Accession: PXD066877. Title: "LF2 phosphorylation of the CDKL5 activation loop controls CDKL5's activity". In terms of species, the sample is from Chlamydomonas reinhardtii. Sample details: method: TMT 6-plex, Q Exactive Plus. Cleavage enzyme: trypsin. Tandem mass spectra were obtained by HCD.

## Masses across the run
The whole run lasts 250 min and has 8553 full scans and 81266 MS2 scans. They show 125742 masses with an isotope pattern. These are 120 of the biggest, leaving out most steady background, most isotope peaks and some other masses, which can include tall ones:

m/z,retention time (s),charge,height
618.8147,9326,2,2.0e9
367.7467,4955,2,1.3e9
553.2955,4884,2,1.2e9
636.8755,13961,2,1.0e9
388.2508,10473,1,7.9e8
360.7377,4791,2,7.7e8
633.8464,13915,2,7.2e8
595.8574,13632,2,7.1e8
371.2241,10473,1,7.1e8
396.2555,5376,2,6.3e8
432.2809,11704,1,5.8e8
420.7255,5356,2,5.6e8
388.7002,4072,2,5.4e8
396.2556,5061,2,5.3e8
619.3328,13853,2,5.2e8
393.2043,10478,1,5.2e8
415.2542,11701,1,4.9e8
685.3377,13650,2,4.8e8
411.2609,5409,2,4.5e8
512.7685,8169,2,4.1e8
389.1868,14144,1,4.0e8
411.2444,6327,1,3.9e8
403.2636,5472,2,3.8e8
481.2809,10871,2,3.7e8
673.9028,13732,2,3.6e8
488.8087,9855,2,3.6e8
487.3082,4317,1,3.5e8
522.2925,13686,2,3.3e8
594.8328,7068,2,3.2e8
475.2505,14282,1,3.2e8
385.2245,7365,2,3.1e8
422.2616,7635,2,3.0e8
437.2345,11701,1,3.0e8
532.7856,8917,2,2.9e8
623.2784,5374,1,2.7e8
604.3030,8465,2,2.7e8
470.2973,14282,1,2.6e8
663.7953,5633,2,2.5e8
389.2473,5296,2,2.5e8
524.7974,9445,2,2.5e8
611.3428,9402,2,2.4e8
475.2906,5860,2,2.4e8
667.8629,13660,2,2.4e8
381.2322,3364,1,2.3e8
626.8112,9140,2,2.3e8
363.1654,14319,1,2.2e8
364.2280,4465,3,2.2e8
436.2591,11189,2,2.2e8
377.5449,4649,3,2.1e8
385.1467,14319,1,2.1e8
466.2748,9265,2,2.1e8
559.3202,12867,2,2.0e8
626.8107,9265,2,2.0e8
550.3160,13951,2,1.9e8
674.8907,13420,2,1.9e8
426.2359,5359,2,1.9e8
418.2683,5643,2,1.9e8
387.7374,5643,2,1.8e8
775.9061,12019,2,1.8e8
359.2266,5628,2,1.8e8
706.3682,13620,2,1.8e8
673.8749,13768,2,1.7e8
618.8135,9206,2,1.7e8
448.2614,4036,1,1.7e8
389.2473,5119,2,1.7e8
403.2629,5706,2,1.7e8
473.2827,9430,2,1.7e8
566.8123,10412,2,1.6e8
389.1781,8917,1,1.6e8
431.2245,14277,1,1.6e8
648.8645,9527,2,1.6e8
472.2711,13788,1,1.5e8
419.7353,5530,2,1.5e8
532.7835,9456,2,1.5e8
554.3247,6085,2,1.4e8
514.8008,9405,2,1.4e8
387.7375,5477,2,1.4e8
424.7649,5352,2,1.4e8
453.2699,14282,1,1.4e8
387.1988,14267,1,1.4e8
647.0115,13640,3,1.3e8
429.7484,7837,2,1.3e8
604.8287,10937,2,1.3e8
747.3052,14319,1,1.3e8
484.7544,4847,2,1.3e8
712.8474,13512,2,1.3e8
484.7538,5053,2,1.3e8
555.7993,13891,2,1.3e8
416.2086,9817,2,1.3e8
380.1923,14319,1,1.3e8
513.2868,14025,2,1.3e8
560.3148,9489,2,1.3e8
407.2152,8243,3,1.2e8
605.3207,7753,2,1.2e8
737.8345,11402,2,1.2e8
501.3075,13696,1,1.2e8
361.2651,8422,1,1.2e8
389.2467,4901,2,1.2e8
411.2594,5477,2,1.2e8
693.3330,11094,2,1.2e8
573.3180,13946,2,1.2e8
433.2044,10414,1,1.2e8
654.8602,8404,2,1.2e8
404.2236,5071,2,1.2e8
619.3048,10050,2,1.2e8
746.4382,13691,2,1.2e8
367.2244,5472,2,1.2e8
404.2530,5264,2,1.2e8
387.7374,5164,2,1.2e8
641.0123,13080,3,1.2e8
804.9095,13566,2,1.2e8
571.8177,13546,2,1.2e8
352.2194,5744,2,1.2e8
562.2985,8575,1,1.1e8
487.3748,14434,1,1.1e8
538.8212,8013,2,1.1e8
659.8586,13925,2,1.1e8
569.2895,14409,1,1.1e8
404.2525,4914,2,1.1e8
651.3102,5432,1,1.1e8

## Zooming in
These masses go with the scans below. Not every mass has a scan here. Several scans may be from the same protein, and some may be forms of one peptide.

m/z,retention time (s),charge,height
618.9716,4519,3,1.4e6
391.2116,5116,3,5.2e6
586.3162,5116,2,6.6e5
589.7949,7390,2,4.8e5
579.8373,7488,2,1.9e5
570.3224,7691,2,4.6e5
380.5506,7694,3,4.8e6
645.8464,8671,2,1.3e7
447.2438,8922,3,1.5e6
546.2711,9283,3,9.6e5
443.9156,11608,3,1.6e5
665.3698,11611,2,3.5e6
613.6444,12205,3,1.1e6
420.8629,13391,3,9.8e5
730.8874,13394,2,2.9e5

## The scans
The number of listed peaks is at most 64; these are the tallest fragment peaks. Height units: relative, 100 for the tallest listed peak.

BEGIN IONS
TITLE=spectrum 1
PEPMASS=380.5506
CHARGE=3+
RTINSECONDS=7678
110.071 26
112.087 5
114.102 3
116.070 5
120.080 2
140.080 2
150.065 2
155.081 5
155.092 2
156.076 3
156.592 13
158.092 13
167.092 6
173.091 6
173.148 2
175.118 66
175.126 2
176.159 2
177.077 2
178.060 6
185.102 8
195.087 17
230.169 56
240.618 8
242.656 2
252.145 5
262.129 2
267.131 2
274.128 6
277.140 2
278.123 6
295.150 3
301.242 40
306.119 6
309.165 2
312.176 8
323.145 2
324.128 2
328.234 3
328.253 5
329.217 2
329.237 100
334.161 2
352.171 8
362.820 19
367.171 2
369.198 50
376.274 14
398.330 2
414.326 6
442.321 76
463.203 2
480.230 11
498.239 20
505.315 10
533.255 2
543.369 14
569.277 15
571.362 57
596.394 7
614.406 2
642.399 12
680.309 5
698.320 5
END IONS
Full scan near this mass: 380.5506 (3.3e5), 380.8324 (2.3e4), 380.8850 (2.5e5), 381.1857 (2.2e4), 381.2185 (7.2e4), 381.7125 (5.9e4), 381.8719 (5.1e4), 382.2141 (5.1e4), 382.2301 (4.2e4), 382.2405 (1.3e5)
Fragment matches:
- y1, 175.118
- y2, 312.176
- y2++, 156.592
- y3, 369.198
- y3++, 185.102
- y4, 498.239
- y5, 569.277
- y6, 698.320
- b1, 329.237
- b2, 442.321
- b3, 571.362
- b4, 642.399
- y1-NH3, 158.092
- y2-NH3, 295.150
- y3-NH3, 352.171
- y4-H2O, 480.230
- y4-H2O++, 240.618
- y6-H2O, 680.309
- a1, 301.242
- a2, 414.326
- a3, 543.369
- a4, 614.406
- GH-CO internal, 167.092
- GH internal, 195.087
- EGH-H2O internal, 306.119
- EGH internal, 324.128
- immonium H, 110.071
- immonium R-NH3, 112.087
- intact tag, 230.169
Candidate peptides: {"[+229.1629]-VLEAEGHR": "99%"}
Protein: Uncharacterized protein (CHLRE_06g272350v5, A0A2K3DNE6)

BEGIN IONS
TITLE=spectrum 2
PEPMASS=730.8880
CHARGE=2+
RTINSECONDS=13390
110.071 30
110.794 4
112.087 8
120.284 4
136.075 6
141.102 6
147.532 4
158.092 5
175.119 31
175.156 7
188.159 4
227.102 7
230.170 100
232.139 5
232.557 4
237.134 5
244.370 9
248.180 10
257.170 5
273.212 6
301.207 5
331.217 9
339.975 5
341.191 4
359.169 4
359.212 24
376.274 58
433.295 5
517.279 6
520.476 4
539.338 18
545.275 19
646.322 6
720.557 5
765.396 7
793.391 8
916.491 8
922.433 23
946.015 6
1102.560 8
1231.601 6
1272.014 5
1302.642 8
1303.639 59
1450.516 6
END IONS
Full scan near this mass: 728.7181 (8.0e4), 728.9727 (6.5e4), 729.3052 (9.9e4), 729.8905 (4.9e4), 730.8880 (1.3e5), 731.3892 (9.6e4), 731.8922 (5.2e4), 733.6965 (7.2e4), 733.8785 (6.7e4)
Fragment matches:
- y1, 376.274
- y2, 539.338
- y5, 916.491
- y7, 1102.560
- b1, 359.212
- b3, 545.275
- b4, 646.322
- b5, 793.391
- b6, 922.433
- a1, 331.217
- a3, 517.279
- a5, 765.396
- immonium Y, 136.075
- intact tag, 230.170
Candidate peptides: {"[+229.1629]-EGETFEYK[+229.1629]": "99%"}
Protein: 3-isopropylmalate dehydrogenase (CHLRE_07g325400v5, A8I7N8)

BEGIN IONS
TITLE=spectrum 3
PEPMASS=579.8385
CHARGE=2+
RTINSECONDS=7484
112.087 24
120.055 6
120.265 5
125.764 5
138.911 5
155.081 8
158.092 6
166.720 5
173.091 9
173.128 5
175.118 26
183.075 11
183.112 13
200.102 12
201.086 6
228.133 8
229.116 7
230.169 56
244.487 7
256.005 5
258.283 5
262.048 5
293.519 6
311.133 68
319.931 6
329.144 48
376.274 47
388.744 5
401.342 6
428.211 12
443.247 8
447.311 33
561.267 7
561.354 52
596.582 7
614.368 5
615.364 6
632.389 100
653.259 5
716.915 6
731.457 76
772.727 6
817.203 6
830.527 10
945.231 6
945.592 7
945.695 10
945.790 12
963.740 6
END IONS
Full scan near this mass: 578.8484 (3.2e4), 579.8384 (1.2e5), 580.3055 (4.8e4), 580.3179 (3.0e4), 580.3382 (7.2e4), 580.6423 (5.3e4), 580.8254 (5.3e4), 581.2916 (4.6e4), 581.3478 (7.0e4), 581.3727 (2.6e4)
Fragment matches:
- y1, 376.274
- y2, 447.311
- y3, 561.354
- y4, 632.389
- y5, 731.457
- y6, 830.527
- b2, 201.086
- b3, 329.144
- b4, 428.211
- y4-NH3, 615.364
- b2-H2O, 183.075
- b3-H2O, 311.133
- a2, 173.091
- AQ internal, 200.102
- QV internal, 228.133
- intact tag, 230.169
Candidate peptides: {"EAQVVANAK[+229.1629]": "99%"}
Protein: Uncharacterized protein (CHLRE_06g272350v5, A0A2K3DNE6)

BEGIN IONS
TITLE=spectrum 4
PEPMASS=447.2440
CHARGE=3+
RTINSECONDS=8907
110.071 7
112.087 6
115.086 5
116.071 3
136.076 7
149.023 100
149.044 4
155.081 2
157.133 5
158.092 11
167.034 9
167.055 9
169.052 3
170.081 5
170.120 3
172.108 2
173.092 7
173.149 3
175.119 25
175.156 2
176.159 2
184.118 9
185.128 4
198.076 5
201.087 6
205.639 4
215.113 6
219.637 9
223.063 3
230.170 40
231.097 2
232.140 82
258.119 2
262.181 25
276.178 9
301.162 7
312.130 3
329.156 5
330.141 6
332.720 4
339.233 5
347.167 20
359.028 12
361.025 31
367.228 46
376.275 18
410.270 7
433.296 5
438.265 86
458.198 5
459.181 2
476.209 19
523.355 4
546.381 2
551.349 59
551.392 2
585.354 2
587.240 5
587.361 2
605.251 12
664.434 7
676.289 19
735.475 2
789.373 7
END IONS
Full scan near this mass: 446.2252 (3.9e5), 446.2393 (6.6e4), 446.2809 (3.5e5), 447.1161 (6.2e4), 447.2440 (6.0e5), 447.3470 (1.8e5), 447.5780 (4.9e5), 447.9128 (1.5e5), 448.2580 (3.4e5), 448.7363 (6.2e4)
Fragment matches:
- y1, 175.119
- y2, 232.140
- y3, 347.167
- y4, 476.209
- y5, 605.251
- y6, 676.289
- y7, 789.373
- b1, 367.228
- b1++, 184.118
- b2, 438.265
- b2++, 219.637
- b3, 551.349
- b3++, 276.178
- b4, 664.434
- b4++, 332.720
- b5, 735.475
- y1-NH3, 158.092
- y2-NH3, 215.113
- y3-H2O, 329.156
- y3-NH3, 330.141
- y4-H2O, 458.198
- y4-NH3, 459.181
- y5-H2O, 587.240
- a1, 339.233
- a2, 410.270
- a3, 523.355
- AL-CO internal, 157.133
- AE-CO internal, 173.092
- AL internal, 185.128
- AE internal, 201.087
- immonium H, 110.071
- immonium R-NH3, 112.087
- intact tag, 230.170
Candidate peptides: {"[+229.1629]-HALLAEEN[+0.9840]GR": "99%"}
Protein: Uncharacterized protein (CHLRE_06g272350v5, A0A2K3DNE6)

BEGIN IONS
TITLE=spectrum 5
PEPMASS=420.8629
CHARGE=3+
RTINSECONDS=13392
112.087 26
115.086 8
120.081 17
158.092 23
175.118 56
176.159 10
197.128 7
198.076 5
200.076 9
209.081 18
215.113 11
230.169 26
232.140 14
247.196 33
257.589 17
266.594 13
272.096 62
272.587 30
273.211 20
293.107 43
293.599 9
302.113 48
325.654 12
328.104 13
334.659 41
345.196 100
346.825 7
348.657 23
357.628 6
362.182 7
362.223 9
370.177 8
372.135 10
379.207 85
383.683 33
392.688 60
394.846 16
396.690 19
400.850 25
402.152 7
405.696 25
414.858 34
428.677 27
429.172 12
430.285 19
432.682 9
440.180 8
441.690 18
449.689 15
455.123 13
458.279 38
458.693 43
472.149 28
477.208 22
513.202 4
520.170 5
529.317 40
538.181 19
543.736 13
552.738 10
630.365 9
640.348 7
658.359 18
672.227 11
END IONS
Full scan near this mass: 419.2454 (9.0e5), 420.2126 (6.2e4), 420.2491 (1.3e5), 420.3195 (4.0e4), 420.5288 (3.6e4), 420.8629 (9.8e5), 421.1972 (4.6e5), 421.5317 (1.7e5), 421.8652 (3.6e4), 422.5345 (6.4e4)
Fragment matches: none made
Candidate peptides: none found

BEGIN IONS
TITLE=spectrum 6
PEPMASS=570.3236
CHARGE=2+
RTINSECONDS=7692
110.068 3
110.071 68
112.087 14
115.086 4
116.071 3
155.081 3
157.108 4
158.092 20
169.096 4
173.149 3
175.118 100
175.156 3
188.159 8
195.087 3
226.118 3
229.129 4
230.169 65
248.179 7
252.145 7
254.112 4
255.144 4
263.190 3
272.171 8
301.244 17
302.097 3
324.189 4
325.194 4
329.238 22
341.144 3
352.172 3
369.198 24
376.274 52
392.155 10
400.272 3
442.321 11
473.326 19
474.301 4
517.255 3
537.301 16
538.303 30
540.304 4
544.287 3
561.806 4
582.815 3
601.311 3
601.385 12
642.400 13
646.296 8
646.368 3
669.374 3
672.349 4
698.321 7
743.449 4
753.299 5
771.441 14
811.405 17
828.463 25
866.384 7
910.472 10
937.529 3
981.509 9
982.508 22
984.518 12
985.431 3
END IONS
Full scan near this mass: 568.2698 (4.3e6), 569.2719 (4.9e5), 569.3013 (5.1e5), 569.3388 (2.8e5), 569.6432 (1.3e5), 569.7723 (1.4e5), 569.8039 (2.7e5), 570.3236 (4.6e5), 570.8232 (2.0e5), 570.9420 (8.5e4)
The same neutral mass as scan 1, in a different charge state and at about the same time. Shared peaks include that scan's b1, b2, b4, y1, y3 and y6.
Fragment matches:
- y1, 175.118
- y3, 369.198
- y6, 698.321
- y7, 811.405
- b1, 329.238
- b2, 442.321
- b4, 642.400
- b5, 771.441
- b6, 828.463
- y1-H2O, 157.108
- y1-NH3, 158.092
- y3-NH3, 352.172
- a1, 301.244
- a5, 743.449
- prec-NH3++, 561.806
- GH internal, 195.087
- immonium H, 110.071
- immonium R-NH3, 112.087
- intact tag, 230.169
Candidate peptides: {"[+229.1629]-VLEAEGHR": "98%"}
Protein: Uncharacterized protein (CHLRE_06g272350v5, A0A2K3DNE6)

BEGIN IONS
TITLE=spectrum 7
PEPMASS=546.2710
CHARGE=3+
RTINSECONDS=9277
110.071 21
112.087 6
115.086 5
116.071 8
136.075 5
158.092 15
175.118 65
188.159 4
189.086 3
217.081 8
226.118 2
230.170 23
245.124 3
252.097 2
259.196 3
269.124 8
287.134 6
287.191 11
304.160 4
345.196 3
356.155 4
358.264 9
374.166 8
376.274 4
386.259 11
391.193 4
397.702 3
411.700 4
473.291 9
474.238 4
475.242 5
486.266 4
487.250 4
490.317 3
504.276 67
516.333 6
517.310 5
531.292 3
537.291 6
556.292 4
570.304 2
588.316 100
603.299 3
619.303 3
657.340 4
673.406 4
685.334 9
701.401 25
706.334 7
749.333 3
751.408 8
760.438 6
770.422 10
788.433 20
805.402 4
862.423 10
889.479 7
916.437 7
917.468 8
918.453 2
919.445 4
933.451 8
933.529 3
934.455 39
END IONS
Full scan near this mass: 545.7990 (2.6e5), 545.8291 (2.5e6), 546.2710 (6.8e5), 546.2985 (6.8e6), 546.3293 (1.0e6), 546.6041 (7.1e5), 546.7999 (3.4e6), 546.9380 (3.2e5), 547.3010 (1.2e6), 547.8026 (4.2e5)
Fragment matches: none made
Candidate peptides: unidentified

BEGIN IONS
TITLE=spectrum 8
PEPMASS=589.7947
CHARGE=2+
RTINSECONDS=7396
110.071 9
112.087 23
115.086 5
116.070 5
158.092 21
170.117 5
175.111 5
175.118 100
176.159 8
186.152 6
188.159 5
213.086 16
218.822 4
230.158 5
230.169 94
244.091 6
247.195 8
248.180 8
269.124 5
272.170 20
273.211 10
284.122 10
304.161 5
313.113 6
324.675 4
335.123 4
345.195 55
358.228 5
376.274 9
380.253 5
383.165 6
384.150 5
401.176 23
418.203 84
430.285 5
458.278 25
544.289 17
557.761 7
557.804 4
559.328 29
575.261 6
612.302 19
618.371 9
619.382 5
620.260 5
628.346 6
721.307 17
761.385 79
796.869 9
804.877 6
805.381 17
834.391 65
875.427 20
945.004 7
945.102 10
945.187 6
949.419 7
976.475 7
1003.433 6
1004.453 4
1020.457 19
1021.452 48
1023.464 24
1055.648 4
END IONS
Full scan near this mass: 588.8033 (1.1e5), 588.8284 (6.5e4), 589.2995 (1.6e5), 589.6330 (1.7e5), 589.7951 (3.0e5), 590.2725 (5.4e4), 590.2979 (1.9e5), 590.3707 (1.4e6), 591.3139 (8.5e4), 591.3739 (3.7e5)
Fragment matches:
- y1, 175.118
- y2, 304.161
- y3, 418.203
- y5, 620.260
- y6, 721.307
- y7, 834.391
- b1, 345.195
- b2, 458.278
- b3, 559.328
- b5, 761.385
- b6, 875.427
- y1-NH3, 158.092
- y3-NH3, 401.176
- b4-H2O, 628.346
- a2, 430.285
- NE internal, 244.091
- immonium R-NH3, 112.087
- intact tag, 230.169
Candidate peptides: {"[+229.1629]-DLTSDNER": "85%", "other": "15%"}
Protein: Uncharacterized protein (CHLRE_06g272350v5, A0A2K3DNE6)

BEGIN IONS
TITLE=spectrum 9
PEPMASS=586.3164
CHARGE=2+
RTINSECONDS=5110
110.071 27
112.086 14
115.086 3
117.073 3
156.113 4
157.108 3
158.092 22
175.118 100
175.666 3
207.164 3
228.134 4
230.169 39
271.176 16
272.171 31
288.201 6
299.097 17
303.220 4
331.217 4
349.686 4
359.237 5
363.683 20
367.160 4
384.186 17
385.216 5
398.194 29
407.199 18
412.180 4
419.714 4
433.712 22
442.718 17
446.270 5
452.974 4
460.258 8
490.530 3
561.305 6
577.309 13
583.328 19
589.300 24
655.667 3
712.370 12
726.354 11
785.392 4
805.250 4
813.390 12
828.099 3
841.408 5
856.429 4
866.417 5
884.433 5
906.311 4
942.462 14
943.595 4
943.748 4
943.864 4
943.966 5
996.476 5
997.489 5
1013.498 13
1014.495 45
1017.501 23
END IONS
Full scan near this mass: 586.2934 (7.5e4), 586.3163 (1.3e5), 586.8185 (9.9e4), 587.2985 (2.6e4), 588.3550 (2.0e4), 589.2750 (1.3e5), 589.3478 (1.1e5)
Fragment matches:
- y1, 175.118
- y2, 288.201
- y3, 359.237
- y4, 446.270
- y5, 583.328
- y6, 712.370
- y7, 841.408
- b1, 331.217
- b2, 460.258
- b3, 589.300
- b4, 726.354
- b4++, 363.683
- b5, 813.390
- b5++, 407.199
- b6, 884.433
- b6++, 442.718
- y1-H2O, 157.108
- y1-NH3, 158.092
- y2-NH3, 271.176
- b5-H2O++, 398.194
- b6-H2O, 866.417
- b6-H2O++, 433.712
- a1, 303.220
- a3, 561.305
- a5, 785.392
- a6, 856.429
- prec-H2O++, 577.309
- immonium H, 110.071
- immonium R-NH3, 112.086
- intact tag, 230.169
Candidate peptides: {"[+229.1629]-TEEHSALR": "99%"}
Protein: Uncharacterized protein (CHLRE_06g272350v5, A0A2K3DNE6)

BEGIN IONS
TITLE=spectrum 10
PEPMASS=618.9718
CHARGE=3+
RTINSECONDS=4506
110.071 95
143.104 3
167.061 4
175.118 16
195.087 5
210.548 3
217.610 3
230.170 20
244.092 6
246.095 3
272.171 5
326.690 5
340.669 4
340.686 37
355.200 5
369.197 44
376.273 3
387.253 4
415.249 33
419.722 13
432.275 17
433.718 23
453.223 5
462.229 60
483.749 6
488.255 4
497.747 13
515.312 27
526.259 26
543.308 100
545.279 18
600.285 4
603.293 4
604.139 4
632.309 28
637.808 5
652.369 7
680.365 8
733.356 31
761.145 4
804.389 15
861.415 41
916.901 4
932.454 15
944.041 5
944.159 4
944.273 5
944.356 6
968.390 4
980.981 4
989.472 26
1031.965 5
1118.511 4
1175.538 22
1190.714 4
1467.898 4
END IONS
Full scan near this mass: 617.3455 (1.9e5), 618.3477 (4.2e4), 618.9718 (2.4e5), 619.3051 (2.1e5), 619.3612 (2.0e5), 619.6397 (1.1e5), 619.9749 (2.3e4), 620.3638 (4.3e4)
Fragment matches:
- y1, 175.118
- y6, 488.255
- y7, 545.279
- y8, 632.309
- y9, 733.356
- y10, 804.389
- y11, 861.415
- y12, 932.454
- y13, 989.472
- y14, 1118.511
- y15, 1175.538
- b3, 415.249
- b4, 543.308
- b5, 680.365
- b5++, 340.686
- b6++, 369.197
- b7++, 433.718
- b8++, 462.229
- b9++, 497.747
- b10++, 526.259
- b8-H2O++, 453.223
- b12-H2O++, 603.293
- a3, 387.253
- a4, 515.312
- a5, 652.369
- HG internal, 195.087
- GEG internal, 244.092
- immonium H, 110.071
- intact tag, 230.170
Candidate peptides: {"[+229.1629]-GGAQHGEGAGATSGGGAAGR": "99%"}
Protein: Uncharacterized protein (CHLRE_06g272350v5, A0A2K3DNE6)

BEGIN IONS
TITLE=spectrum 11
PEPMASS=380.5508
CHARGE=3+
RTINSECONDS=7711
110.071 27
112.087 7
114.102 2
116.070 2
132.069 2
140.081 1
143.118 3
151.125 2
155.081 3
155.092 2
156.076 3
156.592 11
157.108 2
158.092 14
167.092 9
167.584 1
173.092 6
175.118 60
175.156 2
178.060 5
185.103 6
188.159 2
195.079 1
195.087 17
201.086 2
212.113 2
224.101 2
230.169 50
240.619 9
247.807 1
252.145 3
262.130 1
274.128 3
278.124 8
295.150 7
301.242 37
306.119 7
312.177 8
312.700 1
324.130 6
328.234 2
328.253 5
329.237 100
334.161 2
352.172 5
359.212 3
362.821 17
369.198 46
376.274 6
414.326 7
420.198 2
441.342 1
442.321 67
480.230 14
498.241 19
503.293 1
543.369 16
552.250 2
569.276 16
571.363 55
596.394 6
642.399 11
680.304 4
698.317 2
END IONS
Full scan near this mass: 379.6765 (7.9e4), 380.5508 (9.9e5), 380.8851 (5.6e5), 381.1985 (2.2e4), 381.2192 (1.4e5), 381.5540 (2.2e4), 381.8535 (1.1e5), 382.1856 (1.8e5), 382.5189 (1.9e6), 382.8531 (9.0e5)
Same precursor as scan 1. Shared peaks include that scan's y1, y2, y2++, y3, y3++, y4, y5 and y6.
Fragment matches:
- y1, 175.118
- y2, 312.177
- y2++, 156.592
- y3, 369.198
- y3++, 185.103
- y4, 498.241
- y5, 569.276
- y6, 698.317
- b1, 329.237
- b2, 442.321
- b3, 571.363
- b4, 642.399
- y1-H2O, 157.108
- y1-NH3, 158.092
- y2-NH3, 295.150
- y3-NH3, 352.172
- y4-H2O, 480.230
- y4-H2O++, 240.619
- y5-NH3, 552.250
- y6-H2O, 680.304
- a1, 301.242
- a2, 414.326
- a3, 543.369
- GH-CO internal, 167.092
- EA-CO internal, 173.092
- GH internal, 195.087
- EA internal, 201.086
- EGH-H2O internal, 306.119
- EGH internal, 324.130
- immonium H, 110.071
- immonium R-NH3, 112.087
- intact tag, 230.169
Candidate peptides: {"[+229.1629]-VLEAEGHR": "99%"}
Protein: Uncharacterized protein (CHLRE_06g272350v5, A0A2K3DNE6)

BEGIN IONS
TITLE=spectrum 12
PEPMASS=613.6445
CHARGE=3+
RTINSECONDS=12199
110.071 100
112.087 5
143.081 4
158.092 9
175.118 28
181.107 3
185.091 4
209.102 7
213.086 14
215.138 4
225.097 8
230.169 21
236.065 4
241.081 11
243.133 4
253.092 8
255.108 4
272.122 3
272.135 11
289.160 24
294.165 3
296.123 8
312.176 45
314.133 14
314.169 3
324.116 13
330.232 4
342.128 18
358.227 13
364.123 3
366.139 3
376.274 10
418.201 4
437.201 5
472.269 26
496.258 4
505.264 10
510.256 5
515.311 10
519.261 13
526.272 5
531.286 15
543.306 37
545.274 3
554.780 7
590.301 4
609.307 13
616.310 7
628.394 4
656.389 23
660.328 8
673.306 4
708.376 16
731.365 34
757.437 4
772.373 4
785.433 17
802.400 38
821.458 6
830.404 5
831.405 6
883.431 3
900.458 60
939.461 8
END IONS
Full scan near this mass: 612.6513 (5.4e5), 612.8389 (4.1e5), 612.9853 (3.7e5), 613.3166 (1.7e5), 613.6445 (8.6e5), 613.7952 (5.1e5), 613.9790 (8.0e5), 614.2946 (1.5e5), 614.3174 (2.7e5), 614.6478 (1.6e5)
Fragment matches:
- y1, 175.118
- y2, 289.160
- y3, 418.201
- y4, 531.286
- y5, 660.328
- y6, 731.365
- y7, 802.400
- y8, 939.461
- b1, 358.227
- b2, 472.269
- b3, 543.306
- b4, 656.389
- b5, 785.433
- b6, 900.458
- b7++, 519.261
- b8++, 554.780
- b9++, 590.301
- y1-NH3, 158.092
- y2-NH3, 272.135
- b6-NH3, 883.431
- b7-H2O++, 510.256
- a1, 330.232
- a3, 515.311
- a4, 628.394
- a5, 757.437
- AA internal, 143.081
- HA-CO internal, 181.107
- HA internal, 209.102
- LE-CO internal, 215.138
- DH-CO internal, 225.097
- LE internal, 243.133
- DH internal, 253.092
- AAE internal, 272.122
- ALE internal, 314.169
- immonium H, 110.071
- immonium R-NH3, 112.087
- intact tag, 230.169
Candidate peptides: {"[+229.1629]-QNALEDHAAELENR": "99%"}
Protein: Uncharacterized protein (CHLRE_06g272350v5, A0A2K3DNE6)

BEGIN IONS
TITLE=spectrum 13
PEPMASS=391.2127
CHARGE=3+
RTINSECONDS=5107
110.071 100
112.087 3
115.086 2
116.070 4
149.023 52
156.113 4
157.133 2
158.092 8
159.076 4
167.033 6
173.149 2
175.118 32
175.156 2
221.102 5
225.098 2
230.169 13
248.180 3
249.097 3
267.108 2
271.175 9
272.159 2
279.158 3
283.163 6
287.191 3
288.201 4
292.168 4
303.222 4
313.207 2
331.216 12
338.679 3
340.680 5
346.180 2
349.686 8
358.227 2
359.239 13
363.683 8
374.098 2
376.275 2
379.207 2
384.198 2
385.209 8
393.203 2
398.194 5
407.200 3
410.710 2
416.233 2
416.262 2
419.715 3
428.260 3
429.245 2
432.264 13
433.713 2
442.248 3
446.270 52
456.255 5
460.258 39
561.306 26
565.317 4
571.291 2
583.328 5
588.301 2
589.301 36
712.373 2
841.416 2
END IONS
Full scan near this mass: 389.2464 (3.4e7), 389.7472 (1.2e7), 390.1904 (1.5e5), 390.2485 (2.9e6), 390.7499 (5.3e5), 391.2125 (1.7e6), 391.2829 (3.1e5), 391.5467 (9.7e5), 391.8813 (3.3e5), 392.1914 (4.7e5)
Same neutral mass as scan 9, at another charge and at about the same time. Shared peaks include scan 9's b5++, y1, y2, y3, y4, y5, y6 and y7.
Fragment matches:
- y1, 175.118
- y2, 288.201
- y3, 359.239
- y4, 446.270
- y5, 583.328
- y5++, 292.168
- y6, 712.373
- y7, 841.416
- b1, 331.216
- b2, 460.258
- b3, 589.301
- b4++, 363.683
- b5++, 407.200
- y1-NH3, 158.092
- y2-NH3, 271.175
- y4-H2O, 428.260
- y4-NH3, 429.245
- y5-H2O, 565.317
- y5-H2O++, 283.163
- b2-H2O, 442.248
- b3-H2O, 571.291
- b5-H2O++, 398.194
- b6-H2O++, 433.713
- a1, 303.222
- a2, 432.264
- a3, 561.306
- prec-H2O+++, 385.209
- SA internal, 159.076
- HS internal, 225.098
- EH-H2O internal, 249.097
- EH internal, 267.108
- SAL internal, 272.159
- immonium H, 110.071
- immonium R-NH3, 112.087
- intact tag, 230.169
Candidate peptides: {"[+229.1629]-TEEHSALR": "99%"}
Protein: Uncharacterized protein (CHLRE_06g272350v5, A0A2K3DNE6)

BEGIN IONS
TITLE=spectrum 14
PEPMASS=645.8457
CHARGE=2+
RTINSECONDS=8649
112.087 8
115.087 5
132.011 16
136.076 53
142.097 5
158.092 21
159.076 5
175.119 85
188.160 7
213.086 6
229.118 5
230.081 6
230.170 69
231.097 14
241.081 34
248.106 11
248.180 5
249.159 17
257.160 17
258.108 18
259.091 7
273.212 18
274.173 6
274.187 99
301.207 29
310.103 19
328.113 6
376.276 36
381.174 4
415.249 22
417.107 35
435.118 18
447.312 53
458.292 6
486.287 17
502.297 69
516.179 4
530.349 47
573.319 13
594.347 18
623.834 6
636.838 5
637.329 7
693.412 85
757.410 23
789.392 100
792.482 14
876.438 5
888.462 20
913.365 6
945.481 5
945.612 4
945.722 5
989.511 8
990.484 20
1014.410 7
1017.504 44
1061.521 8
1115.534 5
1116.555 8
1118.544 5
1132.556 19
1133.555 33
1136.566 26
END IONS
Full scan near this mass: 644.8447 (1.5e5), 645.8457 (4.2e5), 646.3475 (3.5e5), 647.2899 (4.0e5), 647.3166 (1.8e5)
Fragment matches:
- y1, 175.119
- y2, 274.187
- y4, 502.297
- y8, 876.438
- y9, 990.484
- b1, 301.207
- b2, 415.249
- b3, 486.287
- b4, 573.319
- b6, 789.392
- b7, 888.462
- b8, 1017.504
- y1-NH3, 158.092
- y2-NH3, 257.160
- a1, 273.212
- a3, 458.292
- a8, 989.511
- prec-H2O++, 636.838
- prec-NH3++, 637.329
- AS internal, 159.076
- VE internal, 229.118
- immonium R-NH3, 112.087
- intact tag, 230.170
Candidate peptides: {"[+229.1629]-ANASTDVEVR": "99%"}
Protein: Uncharacterized protein (CHLRE_01g025400v5, A0A2K3E6E5)

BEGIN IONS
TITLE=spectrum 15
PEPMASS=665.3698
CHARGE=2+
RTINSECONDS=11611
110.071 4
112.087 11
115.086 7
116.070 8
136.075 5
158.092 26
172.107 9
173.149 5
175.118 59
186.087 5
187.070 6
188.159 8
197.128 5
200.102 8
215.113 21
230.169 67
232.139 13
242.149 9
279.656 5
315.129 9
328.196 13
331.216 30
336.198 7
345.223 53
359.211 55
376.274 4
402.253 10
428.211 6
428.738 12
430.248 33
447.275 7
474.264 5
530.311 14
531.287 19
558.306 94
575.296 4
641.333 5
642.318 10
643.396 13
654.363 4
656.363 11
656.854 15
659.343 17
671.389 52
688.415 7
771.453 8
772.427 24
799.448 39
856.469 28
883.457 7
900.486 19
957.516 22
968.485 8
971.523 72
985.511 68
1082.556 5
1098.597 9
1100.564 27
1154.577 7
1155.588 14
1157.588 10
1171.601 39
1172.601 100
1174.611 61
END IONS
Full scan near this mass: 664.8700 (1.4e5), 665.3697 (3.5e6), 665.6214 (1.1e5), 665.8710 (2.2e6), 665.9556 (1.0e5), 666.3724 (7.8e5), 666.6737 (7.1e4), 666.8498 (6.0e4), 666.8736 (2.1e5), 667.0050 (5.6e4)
Fragment matches:
- y1, 175.118
- y2, 232.139
- y3, 345.223
- y4, 474.264
- y5, 531.287
- y6, 659.343
- y7, 772.427
- y8, 900.486
- y9, 971.523
- b1, 359.211
- b2, 430.248
- b3, 558.306
- b4, 671.389
- b5, 799.448
- b6, 856.469
- b7, 985.511
- b8, 1098.597
- y1-NH3, 158.092
- y2-NH3, 215.113
- y3-NH3, 328.196
- y6-H2O, 641.333
- y6-NH3, 642.318
- y8-NH3, 883.457
- b4-NH3, 654.363
- b7-NH3, 968.485
- a1, 331.216
- a2, 402.253
- a3, 530.311
- a4, 643.396
- a5, 771.453
- a7, 957.516
- prec-H2O++, 656.363
- prec-NH3++, 656.854
- AQ-CO internal, 172.107
- QG internal, 186.087
- GE internal, 187.070
- AQ internal, 200.102
- QL internal, 242.149
- QGE internal, 315.129
- LQGE internal, 428.211
- immonium R-NH3, 112.087
- intact tag, 230.169
Candidate peptides: {"[+229.1629]-EAQLQGEIGR": "99%"}
Protein: Uncharacterized protein (CHLRE_06g272350v5, A0A2K3DNE6)

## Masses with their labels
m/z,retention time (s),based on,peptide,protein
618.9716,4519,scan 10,[+229.1629]-GGAQHGEGAGATSGGGAAGR,Uncharacterized protein (A0A2K3DNE6)
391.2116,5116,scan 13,[+229.1629]-TEEHSALR,Uncharacterized protein (A0A2K3DNE6)
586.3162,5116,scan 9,[+229.1629]-TEEHSALR,Uncharacterized protein (A0A2K3DNE6)
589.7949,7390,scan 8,[+229.1629]-DLTSDNER,Uncharacterized protein (A0A2K3DNE6)
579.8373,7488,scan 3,EAQVVANAK[+229.1629],Uncharacterized protein (A0A2K3DNE6)
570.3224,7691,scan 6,[+229.1629]-VLEAEGHR,Uncharacterized protein (A0A2K3DNE6)
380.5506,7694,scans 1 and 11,[+229.1629]-VLEAEGHR,Uncharacterized protein (A0A2K3DNE6)
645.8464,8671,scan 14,[+229.1629]-ANASTDVEVR,Uncharacterized protein (A0A2K3E6E5)
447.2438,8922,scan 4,[+229.1629]-HALLAEEN[+0.9840]GR,Uncharacterized protein (A0A2K3DNE6)
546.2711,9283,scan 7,no label,-
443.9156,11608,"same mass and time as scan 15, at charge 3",[+229.1629]-EAQLQGEIGR,Uncharacterized protein (A0A2K3DNE6)
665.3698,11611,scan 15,[+229.1629]-EAQLQGEIGR,Uncharacterized protein (A0A2K3DNE6)
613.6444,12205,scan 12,[+229.1629]-QNALEDHAAELENR,Uncharacterized protein (A0A2K3DNE6)
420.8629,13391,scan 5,no label,-
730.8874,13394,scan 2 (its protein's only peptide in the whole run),[+229.1629]-EGETFEYK[+229.1629],3-isopropylmalate dehydrogenase (A8I7N8) (rests on one peptide)

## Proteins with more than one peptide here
- Scans 1, 3, 4, 6, 8, 9, 10, 11, 12, 13 and 15: 8 peptides of Uncharacterized protein (CHLRE_06g272350v5, A0A2K3DNE6). These scans cover residues 178-191, 194-201, 210-219, 268-275, 327-336, 510-517, 684-692 and 746-765 of its 765 residues.